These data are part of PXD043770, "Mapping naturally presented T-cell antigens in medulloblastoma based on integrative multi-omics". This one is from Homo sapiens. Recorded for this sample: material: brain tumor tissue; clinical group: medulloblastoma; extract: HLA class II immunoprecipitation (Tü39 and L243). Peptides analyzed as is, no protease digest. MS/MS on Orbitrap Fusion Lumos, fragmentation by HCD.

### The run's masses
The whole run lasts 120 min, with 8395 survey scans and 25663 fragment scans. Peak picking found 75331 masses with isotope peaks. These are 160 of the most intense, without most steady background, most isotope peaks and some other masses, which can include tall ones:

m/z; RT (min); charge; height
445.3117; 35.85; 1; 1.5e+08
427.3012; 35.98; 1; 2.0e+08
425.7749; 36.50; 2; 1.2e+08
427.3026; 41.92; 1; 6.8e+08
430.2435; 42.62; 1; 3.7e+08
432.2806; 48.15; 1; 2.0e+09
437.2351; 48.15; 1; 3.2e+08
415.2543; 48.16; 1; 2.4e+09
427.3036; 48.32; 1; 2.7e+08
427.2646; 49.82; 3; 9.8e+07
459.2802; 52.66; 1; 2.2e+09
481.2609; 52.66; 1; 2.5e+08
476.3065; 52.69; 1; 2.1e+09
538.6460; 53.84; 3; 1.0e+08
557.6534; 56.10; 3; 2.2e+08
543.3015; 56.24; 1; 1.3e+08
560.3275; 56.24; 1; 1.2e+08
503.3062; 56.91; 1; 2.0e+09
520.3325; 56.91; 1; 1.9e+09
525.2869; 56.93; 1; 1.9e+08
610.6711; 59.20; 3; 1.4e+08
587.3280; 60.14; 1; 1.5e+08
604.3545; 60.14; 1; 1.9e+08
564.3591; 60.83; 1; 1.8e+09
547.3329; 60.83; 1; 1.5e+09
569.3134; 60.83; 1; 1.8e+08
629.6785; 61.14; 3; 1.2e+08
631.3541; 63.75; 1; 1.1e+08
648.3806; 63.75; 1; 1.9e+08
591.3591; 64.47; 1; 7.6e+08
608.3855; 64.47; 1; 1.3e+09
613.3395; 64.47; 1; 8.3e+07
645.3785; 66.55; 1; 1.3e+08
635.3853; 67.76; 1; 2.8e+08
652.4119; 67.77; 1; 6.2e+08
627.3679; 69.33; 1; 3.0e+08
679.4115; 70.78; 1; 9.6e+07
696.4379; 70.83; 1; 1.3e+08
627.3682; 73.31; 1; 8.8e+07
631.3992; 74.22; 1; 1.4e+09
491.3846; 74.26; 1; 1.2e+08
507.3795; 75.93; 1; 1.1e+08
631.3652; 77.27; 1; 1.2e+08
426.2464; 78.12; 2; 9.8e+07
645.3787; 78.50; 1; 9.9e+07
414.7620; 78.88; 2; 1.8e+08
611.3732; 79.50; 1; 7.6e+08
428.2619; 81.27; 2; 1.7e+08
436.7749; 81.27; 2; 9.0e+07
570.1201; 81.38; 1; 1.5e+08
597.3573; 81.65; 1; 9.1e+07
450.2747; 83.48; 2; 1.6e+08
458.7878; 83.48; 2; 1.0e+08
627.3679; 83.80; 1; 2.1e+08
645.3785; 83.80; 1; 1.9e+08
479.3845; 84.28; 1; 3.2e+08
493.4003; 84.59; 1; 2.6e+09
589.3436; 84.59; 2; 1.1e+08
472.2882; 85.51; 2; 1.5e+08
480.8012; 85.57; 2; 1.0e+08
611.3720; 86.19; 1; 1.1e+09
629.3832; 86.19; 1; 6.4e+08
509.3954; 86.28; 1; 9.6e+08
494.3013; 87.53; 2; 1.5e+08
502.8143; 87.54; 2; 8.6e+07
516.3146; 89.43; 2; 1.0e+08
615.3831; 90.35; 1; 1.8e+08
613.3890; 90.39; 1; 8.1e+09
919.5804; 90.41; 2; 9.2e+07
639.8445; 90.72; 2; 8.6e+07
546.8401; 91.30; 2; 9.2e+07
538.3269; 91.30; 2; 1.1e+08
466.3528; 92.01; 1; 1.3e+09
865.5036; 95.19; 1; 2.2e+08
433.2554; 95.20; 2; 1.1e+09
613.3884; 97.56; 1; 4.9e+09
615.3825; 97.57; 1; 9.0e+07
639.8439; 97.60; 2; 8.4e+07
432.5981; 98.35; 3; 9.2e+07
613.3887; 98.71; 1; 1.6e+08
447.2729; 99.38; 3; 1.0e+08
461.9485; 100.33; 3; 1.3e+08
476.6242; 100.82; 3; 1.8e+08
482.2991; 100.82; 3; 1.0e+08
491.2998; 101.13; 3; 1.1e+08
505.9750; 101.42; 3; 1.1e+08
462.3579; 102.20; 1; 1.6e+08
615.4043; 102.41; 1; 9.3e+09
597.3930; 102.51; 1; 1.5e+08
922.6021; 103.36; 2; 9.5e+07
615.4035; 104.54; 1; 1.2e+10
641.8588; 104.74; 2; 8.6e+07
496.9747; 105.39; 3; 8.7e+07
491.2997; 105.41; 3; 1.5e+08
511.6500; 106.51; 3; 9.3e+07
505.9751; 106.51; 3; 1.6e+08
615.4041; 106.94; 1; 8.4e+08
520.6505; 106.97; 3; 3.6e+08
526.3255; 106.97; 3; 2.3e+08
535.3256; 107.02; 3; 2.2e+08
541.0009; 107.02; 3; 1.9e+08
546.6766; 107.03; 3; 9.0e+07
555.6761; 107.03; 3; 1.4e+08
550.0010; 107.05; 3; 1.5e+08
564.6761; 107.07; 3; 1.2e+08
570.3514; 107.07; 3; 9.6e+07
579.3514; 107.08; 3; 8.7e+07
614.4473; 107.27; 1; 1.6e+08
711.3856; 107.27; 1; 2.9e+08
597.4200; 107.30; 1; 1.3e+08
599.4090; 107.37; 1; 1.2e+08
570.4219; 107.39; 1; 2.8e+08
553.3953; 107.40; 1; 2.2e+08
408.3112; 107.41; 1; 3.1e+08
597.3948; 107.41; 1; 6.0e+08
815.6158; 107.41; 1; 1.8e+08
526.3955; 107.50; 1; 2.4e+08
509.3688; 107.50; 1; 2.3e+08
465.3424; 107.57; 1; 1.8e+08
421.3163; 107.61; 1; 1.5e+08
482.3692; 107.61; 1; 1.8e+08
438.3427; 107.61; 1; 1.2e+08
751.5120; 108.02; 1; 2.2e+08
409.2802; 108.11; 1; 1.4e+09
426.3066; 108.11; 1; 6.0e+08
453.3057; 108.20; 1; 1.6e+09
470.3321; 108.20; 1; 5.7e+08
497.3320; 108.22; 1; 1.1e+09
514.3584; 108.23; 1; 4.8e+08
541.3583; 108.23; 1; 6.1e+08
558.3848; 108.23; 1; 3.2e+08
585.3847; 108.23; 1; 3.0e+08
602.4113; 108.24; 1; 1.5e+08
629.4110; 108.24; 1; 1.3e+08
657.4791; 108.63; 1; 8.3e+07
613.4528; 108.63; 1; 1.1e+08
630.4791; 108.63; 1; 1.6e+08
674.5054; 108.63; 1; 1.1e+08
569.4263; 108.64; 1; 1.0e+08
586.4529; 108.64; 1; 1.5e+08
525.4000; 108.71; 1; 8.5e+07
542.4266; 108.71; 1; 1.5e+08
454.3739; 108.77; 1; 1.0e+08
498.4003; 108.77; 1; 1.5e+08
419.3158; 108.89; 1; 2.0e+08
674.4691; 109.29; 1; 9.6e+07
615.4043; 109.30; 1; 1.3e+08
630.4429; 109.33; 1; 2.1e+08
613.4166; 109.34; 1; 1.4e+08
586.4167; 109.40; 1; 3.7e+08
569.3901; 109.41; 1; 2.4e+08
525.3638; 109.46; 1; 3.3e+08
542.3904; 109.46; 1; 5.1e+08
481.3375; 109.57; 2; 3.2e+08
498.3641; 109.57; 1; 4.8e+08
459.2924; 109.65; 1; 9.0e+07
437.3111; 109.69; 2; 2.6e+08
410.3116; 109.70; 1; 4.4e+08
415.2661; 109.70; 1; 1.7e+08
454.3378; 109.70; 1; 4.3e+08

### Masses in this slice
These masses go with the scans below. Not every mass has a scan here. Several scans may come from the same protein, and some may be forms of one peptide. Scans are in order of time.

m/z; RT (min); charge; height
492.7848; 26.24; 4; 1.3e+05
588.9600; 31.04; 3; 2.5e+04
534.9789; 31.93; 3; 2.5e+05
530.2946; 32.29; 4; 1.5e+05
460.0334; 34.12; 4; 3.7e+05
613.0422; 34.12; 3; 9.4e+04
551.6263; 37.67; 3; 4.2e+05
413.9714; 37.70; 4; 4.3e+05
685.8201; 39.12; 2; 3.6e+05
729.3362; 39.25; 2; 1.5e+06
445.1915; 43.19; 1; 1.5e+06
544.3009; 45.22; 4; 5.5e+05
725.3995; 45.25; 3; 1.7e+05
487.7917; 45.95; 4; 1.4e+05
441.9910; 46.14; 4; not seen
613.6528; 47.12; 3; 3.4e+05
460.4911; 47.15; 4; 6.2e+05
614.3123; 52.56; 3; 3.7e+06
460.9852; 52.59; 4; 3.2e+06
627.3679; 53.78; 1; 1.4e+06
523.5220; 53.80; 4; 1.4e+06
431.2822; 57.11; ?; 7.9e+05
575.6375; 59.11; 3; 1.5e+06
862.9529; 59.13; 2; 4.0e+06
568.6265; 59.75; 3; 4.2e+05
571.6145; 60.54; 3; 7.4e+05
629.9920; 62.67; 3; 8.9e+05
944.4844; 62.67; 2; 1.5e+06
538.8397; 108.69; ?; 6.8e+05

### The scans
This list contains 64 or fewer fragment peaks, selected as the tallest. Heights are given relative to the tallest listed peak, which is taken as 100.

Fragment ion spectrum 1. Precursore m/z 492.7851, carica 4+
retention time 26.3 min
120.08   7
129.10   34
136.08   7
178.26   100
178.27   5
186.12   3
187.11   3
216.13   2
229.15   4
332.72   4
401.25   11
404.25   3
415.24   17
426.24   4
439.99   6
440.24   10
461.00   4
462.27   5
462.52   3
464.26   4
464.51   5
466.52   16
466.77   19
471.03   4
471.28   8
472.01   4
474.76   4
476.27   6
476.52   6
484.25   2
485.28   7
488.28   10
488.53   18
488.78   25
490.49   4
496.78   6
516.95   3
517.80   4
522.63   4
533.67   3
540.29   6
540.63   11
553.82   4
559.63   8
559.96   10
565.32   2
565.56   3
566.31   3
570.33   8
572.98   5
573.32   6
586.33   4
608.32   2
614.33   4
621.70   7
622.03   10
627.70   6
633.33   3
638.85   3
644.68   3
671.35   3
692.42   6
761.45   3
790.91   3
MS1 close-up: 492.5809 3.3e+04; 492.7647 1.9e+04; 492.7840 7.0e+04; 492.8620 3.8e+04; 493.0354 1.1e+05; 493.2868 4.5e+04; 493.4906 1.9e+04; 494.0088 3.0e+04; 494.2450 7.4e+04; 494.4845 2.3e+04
Rank 1: KRFLFHYSKTQKLGKS 90%
Marked peaks:
120.08,imm F
136.08,imm Y
216.13,y2-H2O
404.25,y4
415.24,b6^2+
426.24,y11^3+
488.28,parent-H2O^4+
488.53,parent-NH3^4+
488.78,parent-NH3^4+ isotope
496.78,b7^2+
540.29,b8^2+
570.33,y10^2+
621.70,b15^3+
622.03,b15^3+ isotope
638.85,y11^2+
692.42,b5
761.45,y7

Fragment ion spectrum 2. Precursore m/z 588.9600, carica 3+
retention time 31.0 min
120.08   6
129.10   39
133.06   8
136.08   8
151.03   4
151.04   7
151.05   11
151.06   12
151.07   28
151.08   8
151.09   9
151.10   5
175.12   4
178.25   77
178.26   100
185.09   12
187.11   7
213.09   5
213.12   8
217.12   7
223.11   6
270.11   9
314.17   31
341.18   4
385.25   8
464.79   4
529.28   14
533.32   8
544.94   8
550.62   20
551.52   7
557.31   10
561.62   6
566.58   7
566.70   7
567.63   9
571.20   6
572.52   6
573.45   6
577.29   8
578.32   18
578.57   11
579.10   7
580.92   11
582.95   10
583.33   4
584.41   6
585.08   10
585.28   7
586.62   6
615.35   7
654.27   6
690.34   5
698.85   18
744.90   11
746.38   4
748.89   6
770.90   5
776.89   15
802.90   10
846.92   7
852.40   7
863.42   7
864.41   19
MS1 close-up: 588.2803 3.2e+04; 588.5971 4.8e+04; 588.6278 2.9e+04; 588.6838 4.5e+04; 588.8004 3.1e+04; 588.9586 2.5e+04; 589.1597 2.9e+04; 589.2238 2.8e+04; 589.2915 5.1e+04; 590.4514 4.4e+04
Rank 1: DPGVGERGPPGPQGPPGPP 90%
Marked peaks:
185.09,a2
213.09,b2
213.12,y2
270.11,b3
550.62,y18^3+
582.95,parent-H2O^3+
690.34,y15-NH3^2+
698.85,y15^2+
746.38,y8
776.89,y17^2+

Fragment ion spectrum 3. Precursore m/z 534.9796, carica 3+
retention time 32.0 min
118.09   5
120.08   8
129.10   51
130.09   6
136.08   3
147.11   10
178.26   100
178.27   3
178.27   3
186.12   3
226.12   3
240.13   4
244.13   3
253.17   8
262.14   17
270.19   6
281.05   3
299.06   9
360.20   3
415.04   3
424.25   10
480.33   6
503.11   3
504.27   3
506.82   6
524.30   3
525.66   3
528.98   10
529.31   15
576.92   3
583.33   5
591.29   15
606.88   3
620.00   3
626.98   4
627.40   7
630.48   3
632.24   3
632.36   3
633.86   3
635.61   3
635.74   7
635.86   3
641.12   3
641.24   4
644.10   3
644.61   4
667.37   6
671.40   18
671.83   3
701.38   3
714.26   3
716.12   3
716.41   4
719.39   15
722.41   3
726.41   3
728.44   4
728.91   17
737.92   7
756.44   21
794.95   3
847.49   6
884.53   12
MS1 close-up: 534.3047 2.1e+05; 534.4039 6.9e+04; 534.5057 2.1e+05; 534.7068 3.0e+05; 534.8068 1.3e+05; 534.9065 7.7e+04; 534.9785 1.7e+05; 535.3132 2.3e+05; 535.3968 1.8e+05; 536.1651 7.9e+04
Rank 1: LRPLFEKKSLEDK 99%
Marked peaks:
120.08,imm F
129.10,y1-H2O
130.09,y1-NH3
147.11,y1
244.13,y2-H2O
253.17,b2-NH3
262.14,y2
270.19,b2
360.20,y6^2+
424.25,y7^2+
480.33,b4
504.27,y4
506.82,b8^2+
528.98,parent-H2O^3+
529.31,parent-NH3^3+
591.29,y5
606.88,b10^2+
627.40,b5
667.37,y11^2+
671.40,b11^2+
701.38,y6-H2O
719.39,y6
728.44,a6
728.91,b12^2+
756.44,b6
847.49,y7
884.53,b7

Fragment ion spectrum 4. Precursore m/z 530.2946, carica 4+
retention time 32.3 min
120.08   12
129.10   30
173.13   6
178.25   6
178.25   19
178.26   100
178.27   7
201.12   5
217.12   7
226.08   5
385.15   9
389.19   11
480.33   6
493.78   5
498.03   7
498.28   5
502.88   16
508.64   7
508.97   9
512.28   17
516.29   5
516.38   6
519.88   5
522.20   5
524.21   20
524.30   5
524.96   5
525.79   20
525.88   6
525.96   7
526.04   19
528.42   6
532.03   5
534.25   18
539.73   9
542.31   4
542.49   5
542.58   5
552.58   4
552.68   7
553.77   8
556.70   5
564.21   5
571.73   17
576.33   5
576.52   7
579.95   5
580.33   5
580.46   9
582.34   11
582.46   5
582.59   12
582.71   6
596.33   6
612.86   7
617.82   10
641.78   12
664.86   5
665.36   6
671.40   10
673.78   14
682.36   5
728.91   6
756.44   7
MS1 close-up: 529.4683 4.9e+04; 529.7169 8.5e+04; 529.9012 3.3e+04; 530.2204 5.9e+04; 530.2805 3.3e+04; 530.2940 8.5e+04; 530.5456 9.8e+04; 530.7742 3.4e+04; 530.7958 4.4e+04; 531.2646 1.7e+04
Relative to scan 3, this peptide measures about 515.23 Da heavier. Shared peaks include scan 3's b4, b6, b11^2+ and b12^2+. Shifted by that mass, divided by the ion's charge: that scan's y6^2+ to 617.82 (y10^2+ here).
Rank 1: LRPLFEKKSLEDKTERE 90%
Marked peaks:
120.08,imm F
389.19,y6^2+
480.33,b4
525.79,parent-H2O^4+
526.04,parent-H2O^4+ isotope
534.25,y4
553.77,y9^2+
617.82,y10^2+
671.40,b11^2+
728.91,b12^2+
756.44,b6

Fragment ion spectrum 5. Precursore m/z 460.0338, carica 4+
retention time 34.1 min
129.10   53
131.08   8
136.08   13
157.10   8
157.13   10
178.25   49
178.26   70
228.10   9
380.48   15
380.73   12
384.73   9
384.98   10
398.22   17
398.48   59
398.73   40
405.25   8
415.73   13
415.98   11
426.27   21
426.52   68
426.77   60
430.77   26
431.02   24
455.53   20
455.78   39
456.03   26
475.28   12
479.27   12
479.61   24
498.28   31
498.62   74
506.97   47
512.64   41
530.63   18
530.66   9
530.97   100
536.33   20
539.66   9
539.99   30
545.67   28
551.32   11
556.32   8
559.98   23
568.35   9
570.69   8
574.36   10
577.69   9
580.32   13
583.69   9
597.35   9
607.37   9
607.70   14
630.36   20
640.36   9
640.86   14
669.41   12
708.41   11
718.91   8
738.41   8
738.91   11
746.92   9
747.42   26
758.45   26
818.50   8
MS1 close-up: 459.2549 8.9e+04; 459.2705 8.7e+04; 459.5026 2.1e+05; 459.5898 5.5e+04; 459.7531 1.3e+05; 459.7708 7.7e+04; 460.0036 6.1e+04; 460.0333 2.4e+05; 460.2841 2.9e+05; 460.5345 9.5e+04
Rank 1: QQRAIKQIIKGRDVIA 90%
Marked peaks:
455.53,parent-H2O^4+
455.78,parent-NH3^4+
456.03,parent-NH3^4+ isotope
475.28,b8-NH3^2+
512.64,b13^3+
545.67,b14^3+
580.32,b5-NH3
597.35,b5
630.36,y6
708.41,b6-NH3
758.45,y7

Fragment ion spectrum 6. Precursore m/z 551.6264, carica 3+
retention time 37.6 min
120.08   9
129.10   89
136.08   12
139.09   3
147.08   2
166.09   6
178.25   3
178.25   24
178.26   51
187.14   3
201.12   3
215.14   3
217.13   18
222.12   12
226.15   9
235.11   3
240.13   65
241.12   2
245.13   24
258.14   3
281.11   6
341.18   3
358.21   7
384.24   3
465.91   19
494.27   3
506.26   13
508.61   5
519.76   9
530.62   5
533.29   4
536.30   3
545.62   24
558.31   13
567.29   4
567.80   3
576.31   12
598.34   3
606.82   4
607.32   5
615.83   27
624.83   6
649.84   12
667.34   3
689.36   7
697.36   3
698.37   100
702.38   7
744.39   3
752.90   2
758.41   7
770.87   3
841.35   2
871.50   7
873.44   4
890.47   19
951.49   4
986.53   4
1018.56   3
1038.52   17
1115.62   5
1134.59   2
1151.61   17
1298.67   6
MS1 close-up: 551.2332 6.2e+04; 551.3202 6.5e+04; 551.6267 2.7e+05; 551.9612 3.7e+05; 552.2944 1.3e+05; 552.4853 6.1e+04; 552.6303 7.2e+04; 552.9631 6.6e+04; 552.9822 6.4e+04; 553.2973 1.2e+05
Rank 1: EKPFISSRTTPKDF 99%
Marked peaks:
120.08,imm F
166.09,y1
201.12,internal-IS
217.13,internal-PF-CO
226.15,internal-KP
240.13,b2-H2O
241.12,b2-NH3
245.13,internal-PF
258.14,b2
281.11,y2
341.18,internal-PKD
358.21,internal-PFI
465.91,y12^3+
506.26,y4
508.61,y13^3+
519.76,y9^2+
545.62,parent-H2O^3+
576.31,y10^2+
649.84,y11^2+
689.36,y12-H2O^2+
698.37,y12^2+
702.38,b6
744.39,b13^2+
951.49,y8
1038.52,y9
1151.61,y10
1298.67,y11

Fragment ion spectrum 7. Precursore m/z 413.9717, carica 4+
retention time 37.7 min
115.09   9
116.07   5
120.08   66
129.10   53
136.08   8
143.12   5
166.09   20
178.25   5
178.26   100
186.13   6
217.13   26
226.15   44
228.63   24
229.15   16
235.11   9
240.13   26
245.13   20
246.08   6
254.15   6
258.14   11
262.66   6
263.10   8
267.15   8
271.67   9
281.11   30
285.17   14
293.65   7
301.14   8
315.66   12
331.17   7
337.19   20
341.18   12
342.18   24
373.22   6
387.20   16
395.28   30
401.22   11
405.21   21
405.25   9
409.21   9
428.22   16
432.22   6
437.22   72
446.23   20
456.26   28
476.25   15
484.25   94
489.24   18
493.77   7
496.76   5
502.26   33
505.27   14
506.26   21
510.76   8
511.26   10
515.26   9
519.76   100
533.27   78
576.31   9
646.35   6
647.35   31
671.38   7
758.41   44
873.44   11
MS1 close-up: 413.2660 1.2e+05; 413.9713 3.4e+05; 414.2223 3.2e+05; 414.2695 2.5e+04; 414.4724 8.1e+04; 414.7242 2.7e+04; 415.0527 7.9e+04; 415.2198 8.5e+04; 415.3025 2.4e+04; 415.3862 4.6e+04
The same neutral mass as scan 6, at another charge and at about the same time. Shared peaks include that scan's b2, y1, y2, y4, y9^2+ and y10^2+.
Rank 1: EKPFISSRTTPKDF 99%
Marked peaks:
120.08,imm F
166.09,y1
240.13,b2-H2O
258.14,b2
263.10,y2-H2O
281.11,y2
331.17,internal-SSR
337.19,b3-H2O
341.18,internal-PKD
373.22,internal-KPF
409.21,y3
432.22,internal-SSRT
476.25,y8^2+
484.25,b4-H2O
502.26,b4
506.26,y4
510.76,y9-H2O^2+
511.26,y9-H2O^2+ isotope
519.76,y9^2+
576.31,y10^2+

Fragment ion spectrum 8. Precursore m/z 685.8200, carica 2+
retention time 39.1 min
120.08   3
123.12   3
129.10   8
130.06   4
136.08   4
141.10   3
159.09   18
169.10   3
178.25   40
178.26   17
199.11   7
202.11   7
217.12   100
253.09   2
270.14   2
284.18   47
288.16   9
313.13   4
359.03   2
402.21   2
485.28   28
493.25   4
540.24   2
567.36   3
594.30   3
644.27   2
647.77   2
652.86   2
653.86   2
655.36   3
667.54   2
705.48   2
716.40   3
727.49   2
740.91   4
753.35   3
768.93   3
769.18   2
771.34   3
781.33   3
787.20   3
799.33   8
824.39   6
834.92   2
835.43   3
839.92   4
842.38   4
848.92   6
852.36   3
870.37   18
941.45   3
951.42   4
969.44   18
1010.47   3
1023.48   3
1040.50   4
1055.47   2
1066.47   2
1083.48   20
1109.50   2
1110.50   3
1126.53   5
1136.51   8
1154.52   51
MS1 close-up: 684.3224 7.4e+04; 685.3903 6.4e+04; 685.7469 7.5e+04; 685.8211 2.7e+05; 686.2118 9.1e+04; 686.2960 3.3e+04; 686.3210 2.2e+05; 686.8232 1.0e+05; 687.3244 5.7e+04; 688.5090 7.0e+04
Rank 1: GSWTETHAVNAPT 99%
Marked peaks:
141.10,internal-AP-CO
159.09,imm W
169.10,internal-AP
199.11,y2-H2O
217.12,y2
270.14,y3-H2O
288.16,y3
313.13,b3-H2O
644.27,b6-H2O
771.34,a7
781.33,b7-H2O
799.33,b7
842.38,a8
852.36,b8-H2O
870.37,b8
941.45,a9
951.42,b9-H2O
969.44,b9
1023.48,y10-NH3
1040.50,y10
1083.48,b10
1126.53,a11
1136.51,b11-H2O
1154.52,b11

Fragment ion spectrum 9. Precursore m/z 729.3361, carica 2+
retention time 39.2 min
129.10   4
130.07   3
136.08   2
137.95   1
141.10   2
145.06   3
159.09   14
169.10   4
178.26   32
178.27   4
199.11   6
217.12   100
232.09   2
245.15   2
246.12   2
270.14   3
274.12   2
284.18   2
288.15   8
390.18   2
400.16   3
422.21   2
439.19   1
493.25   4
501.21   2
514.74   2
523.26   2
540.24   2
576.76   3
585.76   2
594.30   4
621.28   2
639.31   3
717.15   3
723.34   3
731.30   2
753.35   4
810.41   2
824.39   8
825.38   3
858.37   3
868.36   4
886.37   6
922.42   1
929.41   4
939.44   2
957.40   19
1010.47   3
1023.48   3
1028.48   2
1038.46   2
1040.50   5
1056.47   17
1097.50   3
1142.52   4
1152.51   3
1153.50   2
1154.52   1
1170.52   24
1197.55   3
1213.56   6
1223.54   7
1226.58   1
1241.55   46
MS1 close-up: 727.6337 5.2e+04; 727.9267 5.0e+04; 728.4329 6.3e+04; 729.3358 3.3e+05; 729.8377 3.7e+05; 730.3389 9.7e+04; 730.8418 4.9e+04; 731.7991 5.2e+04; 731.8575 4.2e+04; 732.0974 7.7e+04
Relative to scan 8, the neutral mass is about 87.03 Da heavier. Shared peaks include that scan's y2, y3 and y10. Shifted by that mass: that scan's b7 to 886.37 (b8 here), b8 to 957.40 (b9 here), b9 to 1056.47 (b10 here), b10 to 1170.52 (b11 here), b11 to 1241.55 (b12 here).
Rank 1: SGSWTETHAVNAPT 99%
Marked peaks:
141.10,internal-AP-CO
145.06,b2
159.09,imm W
169.10,internal-AP
199.11,y2-H2O
217.12,y2
232.09,b3
246.12,internal-SW-CO
270.14,y3-H2O
274.12,internal-SW
288.15,y3
400.16,b4-H2O
422.21,internal-HAVN
439.19,internal-ETHA
501.21,b5-H2O
576.76,b11-H2O^2+
585.76,b11^2+
621.28,b12^2+
731.30,b7-H2O
810.41,y8
858.37,a8
868.36,b8-H2O
886.37,b8
922.42,y9-NH3
929.41,a9
957.40,b9
1023.48,y10-NH3
1028.48,a10
1038.46,b10-H2O
1040.50,y10
1056.47,b10
1142.52,a11
1152.51,b11-H2O
1153.50,b11-NH3
1170.52,b11
1213.56,a12
1223.54,b12-H2O
1226.58,y11
1241.55,b12

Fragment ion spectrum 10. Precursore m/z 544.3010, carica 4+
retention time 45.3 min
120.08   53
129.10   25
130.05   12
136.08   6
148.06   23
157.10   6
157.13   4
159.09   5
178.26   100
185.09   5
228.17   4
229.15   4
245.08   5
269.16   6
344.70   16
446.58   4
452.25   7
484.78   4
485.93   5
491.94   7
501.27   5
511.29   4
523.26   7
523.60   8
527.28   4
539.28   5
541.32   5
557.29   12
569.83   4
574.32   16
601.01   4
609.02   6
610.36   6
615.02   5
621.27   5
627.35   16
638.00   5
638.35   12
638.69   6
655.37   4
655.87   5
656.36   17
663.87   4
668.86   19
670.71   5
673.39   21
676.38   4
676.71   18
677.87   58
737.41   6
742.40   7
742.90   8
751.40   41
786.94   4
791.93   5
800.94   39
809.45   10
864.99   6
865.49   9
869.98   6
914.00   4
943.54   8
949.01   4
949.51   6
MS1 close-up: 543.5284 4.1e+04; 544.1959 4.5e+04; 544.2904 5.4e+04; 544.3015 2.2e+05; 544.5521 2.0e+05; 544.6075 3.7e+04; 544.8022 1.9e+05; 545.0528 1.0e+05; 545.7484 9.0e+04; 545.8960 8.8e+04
Rank 1: SPEEKRKIIGDTFVKIANE 99%
Marked peaks:
120.08,imm F
130.05,y1-H2O
148.06,y1
157.10,a2
185.09,b2
228.17,internal-VK
245.08,y2-NH3
452.25,b12^3+
484.78,b8^2+
541.32,b9^2+
557.29,y5-NH3
569.83,b10^2+
574.32,y5
627.35,b11^2+
655.37,y6-H2O
656.36,y6-NH3
668.86,b12-H2O^2+
673.39,y6
676.38,b18^3+
677.87,b12^2+
742.40,b13-H2O^2+
742.90,b13-H2O^2+ isotope
751.40,b13^2+
791.93,b14-H2O^2+
800.94,b14^2+
864.99,b15^2+
865.49,b15^2+ isotope

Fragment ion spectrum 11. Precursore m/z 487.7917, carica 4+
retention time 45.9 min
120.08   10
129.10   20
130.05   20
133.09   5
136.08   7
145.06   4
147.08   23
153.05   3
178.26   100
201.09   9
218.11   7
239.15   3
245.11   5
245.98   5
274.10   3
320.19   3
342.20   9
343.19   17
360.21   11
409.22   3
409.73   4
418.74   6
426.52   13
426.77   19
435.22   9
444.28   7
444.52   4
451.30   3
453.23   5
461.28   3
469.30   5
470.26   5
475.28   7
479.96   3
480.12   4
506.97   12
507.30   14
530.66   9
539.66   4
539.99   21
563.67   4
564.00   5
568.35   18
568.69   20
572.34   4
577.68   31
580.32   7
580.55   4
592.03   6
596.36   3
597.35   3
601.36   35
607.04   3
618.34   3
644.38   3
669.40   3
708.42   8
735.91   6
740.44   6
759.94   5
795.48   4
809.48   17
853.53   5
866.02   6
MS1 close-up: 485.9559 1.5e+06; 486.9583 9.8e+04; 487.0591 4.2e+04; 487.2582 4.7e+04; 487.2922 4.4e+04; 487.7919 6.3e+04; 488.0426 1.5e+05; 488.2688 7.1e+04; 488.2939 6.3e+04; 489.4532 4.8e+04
Rank 1: [-17.0265]-QQRAIKQIIKGRDVIAQ 99%
Marked peaks:
130.05,y1-NH3
147.08,y1
201.09,y2-NH3
218.11,y2
409.73,b7-H2O^2+
418.74,b7^2+
475.28,b8^2+
506.97,b13^3+
507.30,b13^3+ isotope
539.99,b14^3+
577.68,b15^3+
580.32,b5
601.36,b16^3+
708.42,b6
759.94,b13^2+
809.48,b14^2+
866.02,b15^2+

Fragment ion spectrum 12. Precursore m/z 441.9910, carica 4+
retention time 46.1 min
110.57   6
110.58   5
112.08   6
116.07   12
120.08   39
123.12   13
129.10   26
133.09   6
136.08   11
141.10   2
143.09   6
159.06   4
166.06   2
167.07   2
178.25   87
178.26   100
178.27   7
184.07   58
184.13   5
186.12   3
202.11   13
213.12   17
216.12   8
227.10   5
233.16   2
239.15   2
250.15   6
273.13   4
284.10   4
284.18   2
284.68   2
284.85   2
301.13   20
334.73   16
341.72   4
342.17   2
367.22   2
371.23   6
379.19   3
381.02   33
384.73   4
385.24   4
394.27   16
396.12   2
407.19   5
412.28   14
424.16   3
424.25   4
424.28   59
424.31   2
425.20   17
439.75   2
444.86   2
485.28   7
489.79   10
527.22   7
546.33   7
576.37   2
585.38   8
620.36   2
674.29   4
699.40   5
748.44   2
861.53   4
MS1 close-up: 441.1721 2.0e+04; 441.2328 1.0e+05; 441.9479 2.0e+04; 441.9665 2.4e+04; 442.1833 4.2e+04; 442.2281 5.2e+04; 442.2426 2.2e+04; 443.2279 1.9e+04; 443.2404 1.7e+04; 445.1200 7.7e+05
Rank 1: YHPEFLSRPIKPSPP 90%
Marked peaks:
116.07,y1
120.08,imm F
136.08,imm Y
213.12,y2
273.13,a2
301.13,b2
379.19,y4-H2O
489.79,y9^2+
527.22,b4
546.33,y10^2+
674.29,b5

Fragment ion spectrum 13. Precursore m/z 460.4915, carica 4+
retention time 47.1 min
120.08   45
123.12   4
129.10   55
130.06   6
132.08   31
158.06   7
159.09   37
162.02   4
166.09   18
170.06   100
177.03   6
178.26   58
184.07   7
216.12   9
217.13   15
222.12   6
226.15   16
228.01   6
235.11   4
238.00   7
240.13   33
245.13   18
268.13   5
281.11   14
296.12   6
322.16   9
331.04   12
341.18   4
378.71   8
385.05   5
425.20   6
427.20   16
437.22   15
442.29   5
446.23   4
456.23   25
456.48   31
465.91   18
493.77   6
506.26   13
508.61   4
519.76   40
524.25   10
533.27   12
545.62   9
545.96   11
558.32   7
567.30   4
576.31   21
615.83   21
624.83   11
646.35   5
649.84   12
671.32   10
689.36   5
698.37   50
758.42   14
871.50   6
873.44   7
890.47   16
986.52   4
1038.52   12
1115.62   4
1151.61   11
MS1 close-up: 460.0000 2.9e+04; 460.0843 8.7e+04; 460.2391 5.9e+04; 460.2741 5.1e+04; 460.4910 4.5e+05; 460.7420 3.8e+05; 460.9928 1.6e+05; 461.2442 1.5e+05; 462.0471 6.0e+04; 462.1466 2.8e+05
Against scan 7, this peptide measures about 186.08 Da heavier. The peaks in common include scan 7's y1, y2, y4, y9^2+ and y10^2+.
Rank 1: WEKPFISSRTTPKDF 99%
Marked peaks:
120.08,imm F
159.09,imm W
166.09,y1
281.11,y2
341.18,internal-PKD
427.20,b3-NH3
456.23,parent-NH3^4+
456.48,parent-NH3^4+ isotope
465.91,y12^3+
506.26,y4
508.61,y13^3+
519.76,y9^2+
524.25,b4-NH3
567.30,y10-H2O^2+
576.31,y10^2+
649.84,y11^2+
671.32,b5-NH3
689.36,y12-H2O^2+
698.37,y12^2+
1038.52,y9
1151.61,y10

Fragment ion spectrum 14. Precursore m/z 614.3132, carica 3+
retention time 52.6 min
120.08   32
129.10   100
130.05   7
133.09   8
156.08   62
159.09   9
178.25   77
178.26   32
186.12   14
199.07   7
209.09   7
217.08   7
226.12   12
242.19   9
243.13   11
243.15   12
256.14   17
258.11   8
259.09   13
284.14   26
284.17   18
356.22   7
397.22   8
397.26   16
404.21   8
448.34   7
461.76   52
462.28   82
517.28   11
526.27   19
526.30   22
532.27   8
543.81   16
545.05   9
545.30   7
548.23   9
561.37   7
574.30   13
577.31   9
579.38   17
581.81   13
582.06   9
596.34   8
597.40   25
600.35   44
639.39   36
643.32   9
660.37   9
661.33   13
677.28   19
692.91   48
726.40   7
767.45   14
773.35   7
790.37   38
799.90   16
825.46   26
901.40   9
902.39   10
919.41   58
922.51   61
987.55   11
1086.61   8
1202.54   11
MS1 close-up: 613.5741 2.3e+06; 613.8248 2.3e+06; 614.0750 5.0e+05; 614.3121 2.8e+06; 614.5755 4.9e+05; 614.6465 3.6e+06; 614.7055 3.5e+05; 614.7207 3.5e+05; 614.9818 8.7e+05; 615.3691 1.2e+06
Rank 1: KNPSFSEEPWLEIKH 99%
Marked peaks:
120.08,imm F
156.08,y1
159.09,imm W
199.07,internal-SE-H2O
217.08,internal-SE
226.12,b2-NH3
242.19,internal-IK
243.13,internal-LE
243.15,b2
256.14,internal-PW-CO
259.09,internal-EE
284.14,internal-PW
284.17,y2
356.22,internal-LEI
397.22,internal-PWL
397.26,y3
461.76,y7^2+
517.28,y8-H2O^2+
526.27,internal-EPWL
526.30,y4
548.23,internal-PSFSE
574.30,b5
643.32,b6-H2O
661.33,b6
677.28,internal-PSFSEE
767.45,internal-PWLEIK
773.35,b7-NH3
790.37,b7
799.90,y13^2+
825.46,y6
901.40,b8-H2O
902.39,b8-NH3
919.41,b8
922.51,y7
1202.54,b10

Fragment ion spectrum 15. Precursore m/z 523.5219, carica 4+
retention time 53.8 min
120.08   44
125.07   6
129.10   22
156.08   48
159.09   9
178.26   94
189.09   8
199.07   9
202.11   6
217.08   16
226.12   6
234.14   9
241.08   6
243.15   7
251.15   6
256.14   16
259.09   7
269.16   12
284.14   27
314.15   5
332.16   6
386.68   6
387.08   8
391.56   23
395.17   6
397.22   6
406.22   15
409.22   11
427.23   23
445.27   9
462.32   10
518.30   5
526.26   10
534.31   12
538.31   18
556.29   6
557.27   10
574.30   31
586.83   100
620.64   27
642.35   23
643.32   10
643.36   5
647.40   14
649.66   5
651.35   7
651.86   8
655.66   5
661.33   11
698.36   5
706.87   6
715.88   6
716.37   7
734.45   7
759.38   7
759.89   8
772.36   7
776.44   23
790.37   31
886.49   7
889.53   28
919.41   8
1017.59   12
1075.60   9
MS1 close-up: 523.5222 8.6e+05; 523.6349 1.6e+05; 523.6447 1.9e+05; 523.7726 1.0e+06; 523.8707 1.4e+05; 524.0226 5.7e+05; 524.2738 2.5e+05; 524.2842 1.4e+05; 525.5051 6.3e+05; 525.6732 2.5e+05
Relative to scan 14, this peptide measures about 250.14 Da heavier. The peaks in common include scan 14's b2, b5, b6, b7, b8 and y1. Moved by the same mass, divided by the ion's charge: that scan's y2 to 534.31 (y4 here), y3 to 647.40 (y5 here), y4 to 776.44 (y6 here), y6 to 1075.60 (y8 here), y7^2+ to 586.83 (y9^2+ here).
Rank 1: KNPSFSEEPWLEIKHLH 99%
Marked peaks:
120.08,imm F
156.08,y1
159.09,imm W
189.09,internal-SE-CO
199.07,internal-SE-H2O
217.08,internal-SE
226.12,b2-NH3
241.08,internal-EE-H2O
243.15,b2
251.15,y2-H2O
256.14,internal-PW-CO
259.09,internal-EE
269.16,y2
284.14,internal-PW
314.15,internal-PSF-H2O
332.16,internal-PSF
386.68,b7-H2O^2+
391.56,y9^3+
397.22,internal-PWL
406.22,y3
409.22,b4-H2O
427.23,b4
445.27,y7^2+
526.26,internal-EPWL
534.31,y4
538.31,y8^2+
556.29,b5-H2O
557.27,b5-NH3
574.30,b5
586.83,y9^2+
642.35,y10-H2O^2+
643.32,b6-H2O
647.40,y5
651.35,y10^2+
651.86,y10^2+ isotope
661.33,b6
706.87,y11-H2O^2+
715.88,y11^2+
716.37,y11^2+ isotope
759.38,y12^2+
772.36,b7-H2O
776.44,y6
790.37,b7
889.53,y7
919.41,b8
1075.60,y8

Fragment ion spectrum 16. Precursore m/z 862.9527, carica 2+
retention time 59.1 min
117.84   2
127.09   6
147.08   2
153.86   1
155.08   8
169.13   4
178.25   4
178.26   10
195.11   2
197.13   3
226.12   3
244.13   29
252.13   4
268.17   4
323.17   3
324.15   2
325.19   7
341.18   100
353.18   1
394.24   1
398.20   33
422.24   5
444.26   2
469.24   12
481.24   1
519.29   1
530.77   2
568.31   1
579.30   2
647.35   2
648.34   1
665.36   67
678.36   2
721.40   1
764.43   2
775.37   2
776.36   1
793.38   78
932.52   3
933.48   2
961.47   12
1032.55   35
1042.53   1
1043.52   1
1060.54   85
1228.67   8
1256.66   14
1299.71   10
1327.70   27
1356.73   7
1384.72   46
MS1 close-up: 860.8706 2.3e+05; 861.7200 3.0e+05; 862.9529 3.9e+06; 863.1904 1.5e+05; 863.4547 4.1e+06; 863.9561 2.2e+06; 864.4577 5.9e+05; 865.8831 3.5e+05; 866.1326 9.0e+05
Rank 1: SSIRSFDPAVPVAGPPQ 99%
Marked peaks:
127.09,internal-GP-CO
147.08,y1
155.08,internal-GP
169.13,internal-VP-CO
195.11,internal-PP
197.13,internal-VP
226.12,y2-H2O
244.13,y2
252.13,internal-GPP
268.17,internal-PAV
323.17,y3-H2O
324.15,y3-NH3
325.19,internal-PVAG
341.18,y3
398.20,y4
422.24,internal-PVAGP
444.26,b4
469.24,y5
481.24,b9^2+
519.29,internal-PVAGPP
530.77,b10^2+
568.31,y6
579.30,b11^2+
648.34,y7-NH3
665.36,y7
678.36,b6
764.43,y8
775.37,b7-H2O
776.36,b7-NH3
793.38,b7
932.52,y10
933.48,a9
961.47,b9
1032.55,a10
1042.53,b10-H2O
1043.52,b10-NH3
1060.54,b10
1228.67,a12
1256.66,b12
1299.71,a13
1327.70,b13
1356.73,a14
1384.72,b14

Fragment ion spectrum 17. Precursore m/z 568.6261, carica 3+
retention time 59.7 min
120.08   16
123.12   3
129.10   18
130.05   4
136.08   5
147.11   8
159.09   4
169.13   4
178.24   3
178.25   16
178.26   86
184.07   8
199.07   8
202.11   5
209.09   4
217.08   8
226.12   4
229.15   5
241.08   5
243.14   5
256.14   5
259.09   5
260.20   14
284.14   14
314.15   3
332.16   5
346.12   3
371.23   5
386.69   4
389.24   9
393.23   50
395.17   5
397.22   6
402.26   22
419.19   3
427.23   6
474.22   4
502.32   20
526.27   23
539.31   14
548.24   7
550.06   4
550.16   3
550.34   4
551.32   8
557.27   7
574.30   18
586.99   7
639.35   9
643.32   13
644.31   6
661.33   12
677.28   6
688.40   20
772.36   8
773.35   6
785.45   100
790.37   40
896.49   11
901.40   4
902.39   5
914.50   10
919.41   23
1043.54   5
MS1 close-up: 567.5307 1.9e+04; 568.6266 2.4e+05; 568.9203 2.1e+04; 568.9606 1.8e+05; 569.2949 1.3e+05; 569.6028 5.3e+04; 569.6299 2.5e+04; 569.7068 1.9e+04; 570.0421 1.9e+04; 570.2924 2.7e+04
Relative to scan 14, this peptide measures about 137.06 Da lighter. The peaks in common include that scan's b2, b5, b6, b7 and b8. Shifted by that mass: that scan's y2 to 147.11 (y1 here), y3 to 260.20 (y2 here), y4 to 389.24 (y3 here), y6 to 688.40 (y5 here), y7 to 785.45 (y6 here).
Rank 1: KNPSFSEEPWLEIK 99%
Marked peaks:
120.08,imm F
129.10,y1-H2O
147.11,y1
159.09,imm W
199.07,internal-SE-H2O
217.08,internal-SE
226.12,b2-NH3
241.08,internal-EE-H2O
243.14,b2
256.14,internal-PW-CO
259.09,internal-EE
260.20,y2
284.14,internal-PW
314.15,internal-PSF-H2O
332.16,internal-PSF
346.12,internal-SEE
371.23,y3-H2O
386.69,b7-H2O^2+
389.24,y3
393.23,y6^2+
397.22,internal-PWL
419.19,internal-PSFS
427.23,b4
502.32,y4
526.27,internal-EPWL
548.24,internal-PSFSE
557.27,b5-NH3
574.30,b5
639.35,internal-PWLEI
643.32,b6-H2O
661.33,b6
677.28,internal-PSFSEE
688.40,y5
772.36,b7-H2O
773.35,b7-NH3
785.45,y6
790.37,b7
896.49,y7-H2O
901.40,b8-H2O
902.39,b8-NH3
914.50,y7
919.41,b8
1043.54,y8

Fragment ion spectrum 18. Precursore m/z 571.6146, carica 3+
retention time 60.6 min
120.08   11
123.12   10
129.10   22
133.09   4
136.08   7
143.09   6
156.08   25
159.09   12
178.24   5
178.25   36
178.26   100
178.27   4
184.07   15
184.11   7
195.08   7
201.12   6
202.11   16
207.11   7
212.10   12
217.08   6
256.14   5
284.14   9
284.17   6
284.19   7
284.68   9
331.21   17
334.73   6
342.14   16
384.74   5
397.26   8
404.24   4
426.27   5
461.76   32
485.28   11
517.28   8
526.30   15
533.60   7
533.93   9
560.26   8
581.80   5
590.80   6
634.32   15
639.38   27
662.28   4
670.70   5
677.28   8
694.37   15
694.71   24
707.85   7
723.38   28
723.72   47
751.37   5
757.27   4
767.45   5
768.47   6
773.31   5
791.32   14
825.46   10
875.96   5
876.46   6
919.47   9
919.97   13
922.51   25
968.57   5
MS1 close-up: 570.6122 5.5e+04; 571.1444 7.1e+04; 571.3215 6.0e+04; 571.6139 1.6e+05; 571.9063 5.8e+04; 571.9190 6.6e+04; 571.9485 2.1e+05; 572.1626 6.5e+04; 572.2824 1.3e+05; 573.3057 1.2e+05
Against scan 14, this peptide measures about 128.10 Da lighter. Shared peaks include that scan's y1, y2, y3, y4, y6, y7 and y7^2+. Moved by the same mass: scan 14's b7 to 662.28 (b6 here), b8 to 791.32 (b7 here).
Rank 1: NPSFSEEPWLEIKH 99%
Marked peaks:
120.08,imm F
156.08,y1
159.09,imm W
184.11,a2
195.08,b2-NH3
212.10,b2
284.17,y2
397.26,y3
461.76,y7^2+
517.28,y8-H2O^2+
526.30,y4
533.60,y13^3+
533.93,y13^3+ isotope
581.80,y9-H2O^2+
590.80,y9^2+
634.32,y10^2+
639.38,y5
662.28,b6
677.28,internal-PSFSEE
707.85,y11^2+
751.37,y12^2+
773.31,b7-H2O
791.32,b7
825.46,y6
922.51,y7

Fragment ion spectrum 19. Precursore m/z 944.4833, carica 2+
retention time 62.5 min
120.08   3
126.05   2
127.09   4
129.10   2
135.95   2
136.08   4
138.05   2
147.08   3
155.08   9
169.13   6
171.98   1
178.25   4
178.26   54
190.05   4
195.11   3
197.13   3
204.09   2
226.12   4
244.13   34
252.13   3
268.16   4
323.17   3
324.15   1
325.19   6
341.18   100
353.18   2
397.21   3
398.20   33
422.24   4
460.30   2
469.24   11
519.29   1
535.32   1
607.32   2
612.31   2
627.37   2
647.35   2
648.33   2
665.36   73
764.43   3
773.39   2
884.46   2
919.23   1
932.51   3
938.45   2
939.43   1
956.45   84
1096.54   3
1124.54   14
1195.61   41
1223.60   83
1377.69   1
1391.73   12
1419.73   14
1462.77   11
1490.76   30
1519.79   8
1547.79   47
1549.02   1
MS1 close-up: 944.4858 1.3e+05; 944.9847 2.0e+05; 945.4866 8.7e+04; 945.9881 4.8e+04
Relative to scan 16, the neutral mass is about 163.06 Da heavier. Recurring here: scan 16's y1, y2, y3, y4, y5, y7 and y8. Moved by the same mass, divided by the ion's charge: scan 16's b4 to 607.32 (b5 here), b7 to 956.45 (b8 here), b9 to 1124.54 (b10 here), b10 to 1223.60 (b11 here), b10^2+ to 612.31 (b11^2+ here).
Rank 1: YSSIRSFDPAVPVAGPPQ 99%
Marked peaks:
120.08,imm F
127.09,internal-GP-CO
136.08,imm Y
147.08,y1
155.08,internal-GP
169.13,internal-VP-CO
195.11,internal-PP
197.13,internal-VP
226.12,y2-H2O
244.13,y2
252.13,internal-GPP
268.16,internal-PAV
323.17,y3-H2O
324.15,y3-NH3
325.19,internal-PVAG
341.18,y3
398.20,y4
422.24,internal-PVAGP
469.24,y5
519.29,internal-PVAGPP
535.32,internal-PAVPVA
607.32,b5
612.31,b11^2+
648.33,y7-NH3
665.36,y7
764.43,y8
939.43,b8-NH3
956.45,b8
1096.54,a10
1124.54,b10
1195.61,a11
1223.60,b11
1391.73,a13
1419.73,b13
1462.77,a14
1490.76,b14
1519.79,a15
1547.79,b15

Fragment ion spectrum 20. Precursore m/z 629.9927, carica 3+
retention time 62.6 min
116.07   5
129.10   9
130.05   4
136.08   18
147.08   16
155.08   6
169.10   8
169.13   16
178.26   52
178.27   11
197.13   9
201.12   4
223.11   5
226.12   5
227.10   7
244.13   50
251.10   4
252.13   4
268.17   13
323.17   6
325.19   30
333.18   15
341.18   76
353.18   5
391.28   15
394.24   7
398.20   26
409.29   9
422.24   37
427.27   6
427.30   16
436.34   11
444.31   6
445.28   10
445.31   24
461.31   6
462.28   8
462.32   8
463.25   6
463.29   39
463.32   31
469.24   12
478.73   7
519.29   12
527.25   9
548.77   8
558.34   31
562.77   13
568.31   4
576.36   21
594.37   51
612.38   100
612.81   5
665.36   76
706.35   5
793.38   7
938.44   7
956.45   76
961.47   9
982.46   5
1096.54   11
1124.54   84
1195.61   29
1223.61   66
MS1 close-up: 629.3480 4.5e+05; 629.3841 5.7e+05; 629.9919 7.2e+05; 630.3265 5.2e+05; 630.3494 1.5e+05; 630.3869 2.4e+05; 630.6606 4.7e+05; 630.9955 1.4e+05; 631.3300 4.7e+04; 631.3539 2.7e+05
The same neutral mass as scan 19, in a different charge state and at about the same time. The peaks in common include scan 19's b10, b11, y1, y2, y3, y4, y5 and y7.
Rank 1: YSSIRSFDPAVPVAGPPQ 99%
Marked peaks:
130.05,y1-NH3
136.08,imm Y
147.08,y1
155.08,internal-GP
169.10,internal-PA
169.13,internal-VP-CO
197.13,internal-VP
201.12,internal-SI
223.11,a2
226.12,y2-H2O
227.10,y2-NH3
244.13,y2
251.10,b2
252.13,internal-GPP
268.17,internal-PAV
323.17,y3-H2O
325.19,internal-PVAG
341.18,y3
398.20,y4
422.24,internal-PVAGP
469.24,y5
478.73,b8^2+
519.29,internal-PVAGPP
527.25,b9^2+
562.77,b10^2+
568.31,y6
665.36,y7
938.44,b8-H2O
956.45,b8
1096.54,a10
1124.54,b10
1195.61,a11
1223.61,b11

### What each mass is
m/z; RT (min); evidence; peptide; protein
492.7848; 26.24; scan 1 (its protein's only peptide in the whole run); KRFLFHYSKTQKLGKS; NMU (rests on one peptide)
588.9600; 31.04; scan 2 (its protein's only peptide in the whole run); DPGVGERGPPGPQGPPGPP; COL18A1 (rests on one peptide)
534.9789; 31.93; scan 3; LRPLFEKKSLEDK; F2
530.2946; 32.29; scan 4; LRPLFEKKSLEDKTERE; F2
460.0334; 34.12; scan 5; QQRAIKQIIKGRDVIA; EIF4A3
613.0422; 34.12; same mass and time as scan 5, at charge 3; QQRAIKQIIKGRDVIA; EIF4A3
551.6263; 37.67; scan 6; EKPFISSRTTPKDF; SERPINA4
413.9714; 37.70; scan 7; EKPFISSRTTPKDF; SERPINA4
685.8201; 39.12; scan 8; GSWTETHAVNAPT; PTPRK
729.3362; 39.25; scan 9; SGSWTETHAVNAPT; PTPRK
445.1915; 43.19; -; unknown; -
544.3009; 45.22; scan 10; SPEEKRKIIGDTFVKIANE; GMPS
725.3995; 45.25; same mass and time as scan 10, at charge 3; SPEEKRKIIGDTFVKIANE; GMPS
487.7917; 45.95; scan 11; [-17.0265]-QQRAIKQIIKGRDVIAQ; EIF4A3
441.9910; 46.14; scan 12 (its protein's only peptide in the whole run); YHPEFLSRPIKPSPP; CTPS1 (rests on one peptide)
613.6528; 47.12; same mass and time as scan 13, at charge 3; WEKPFISSRTTPKDF; SERPINA4
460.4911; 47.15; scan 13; WEKPFISSRTTPKDF; SERPINA4
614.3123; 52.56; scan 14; KNPSFSEEPWLEIKH; SYNE2
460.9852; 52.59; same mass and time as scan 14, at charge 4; KNPSFSEEPWLEIKH; SYNE2
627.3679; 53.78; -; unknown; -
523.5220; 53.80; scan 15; KNPSFSEEPWLEIKHLH; SYNE2
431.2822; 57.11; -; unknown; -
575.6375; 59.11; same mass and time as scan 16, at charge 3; SSIRSFDPAVPVAGPPQ; PTPRK
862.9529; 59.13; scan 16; SSIRSFDPAVPVAGPPQ; PTPRK
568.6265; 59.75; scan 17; KNPSFSEEPWLEIK; SYNE2
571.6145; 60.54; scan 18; NPSFSEEPWLEIKH; SYNE2
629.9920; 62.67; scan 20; YSSIRSFDPAVPVAGPPQ; PTPRK
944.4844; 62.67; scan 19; YSSIRSFDPAVPVAGPPQ; PTPRK
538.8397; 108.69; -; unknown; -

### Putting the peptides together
- Scans 3 and 4: 2 peptides of Prothrombin (F2, P00734). These scans cover residues 338-354 of its 622 residues.
- Scans 5 and 11: 2 peptides of Eukaryotic initiation factor 4A-III (EIF4A3, P38919). These scans cover residues 65-81 of its 411 residues.
- Scans 6, 7 and 13: 2 peptides of Kallistatin (SERPINA4, P29622). These scans cover residues 219-233 of its 427 residues.
- Scans 8, 9, 16, 19 and 20: 4 peptides of Receptor-type tyrosine-protein phosphatase kappa (PTPRK, Q15262). These scans cover residues 334-347 and 528-545 of its 1439 residues.
- Scans 14, 15, 17 and 18: 4 peptides of Nesprin-2 (SYNE2, Q8WXH0). These scans cover residues 2214-2230 of its 6885 residues.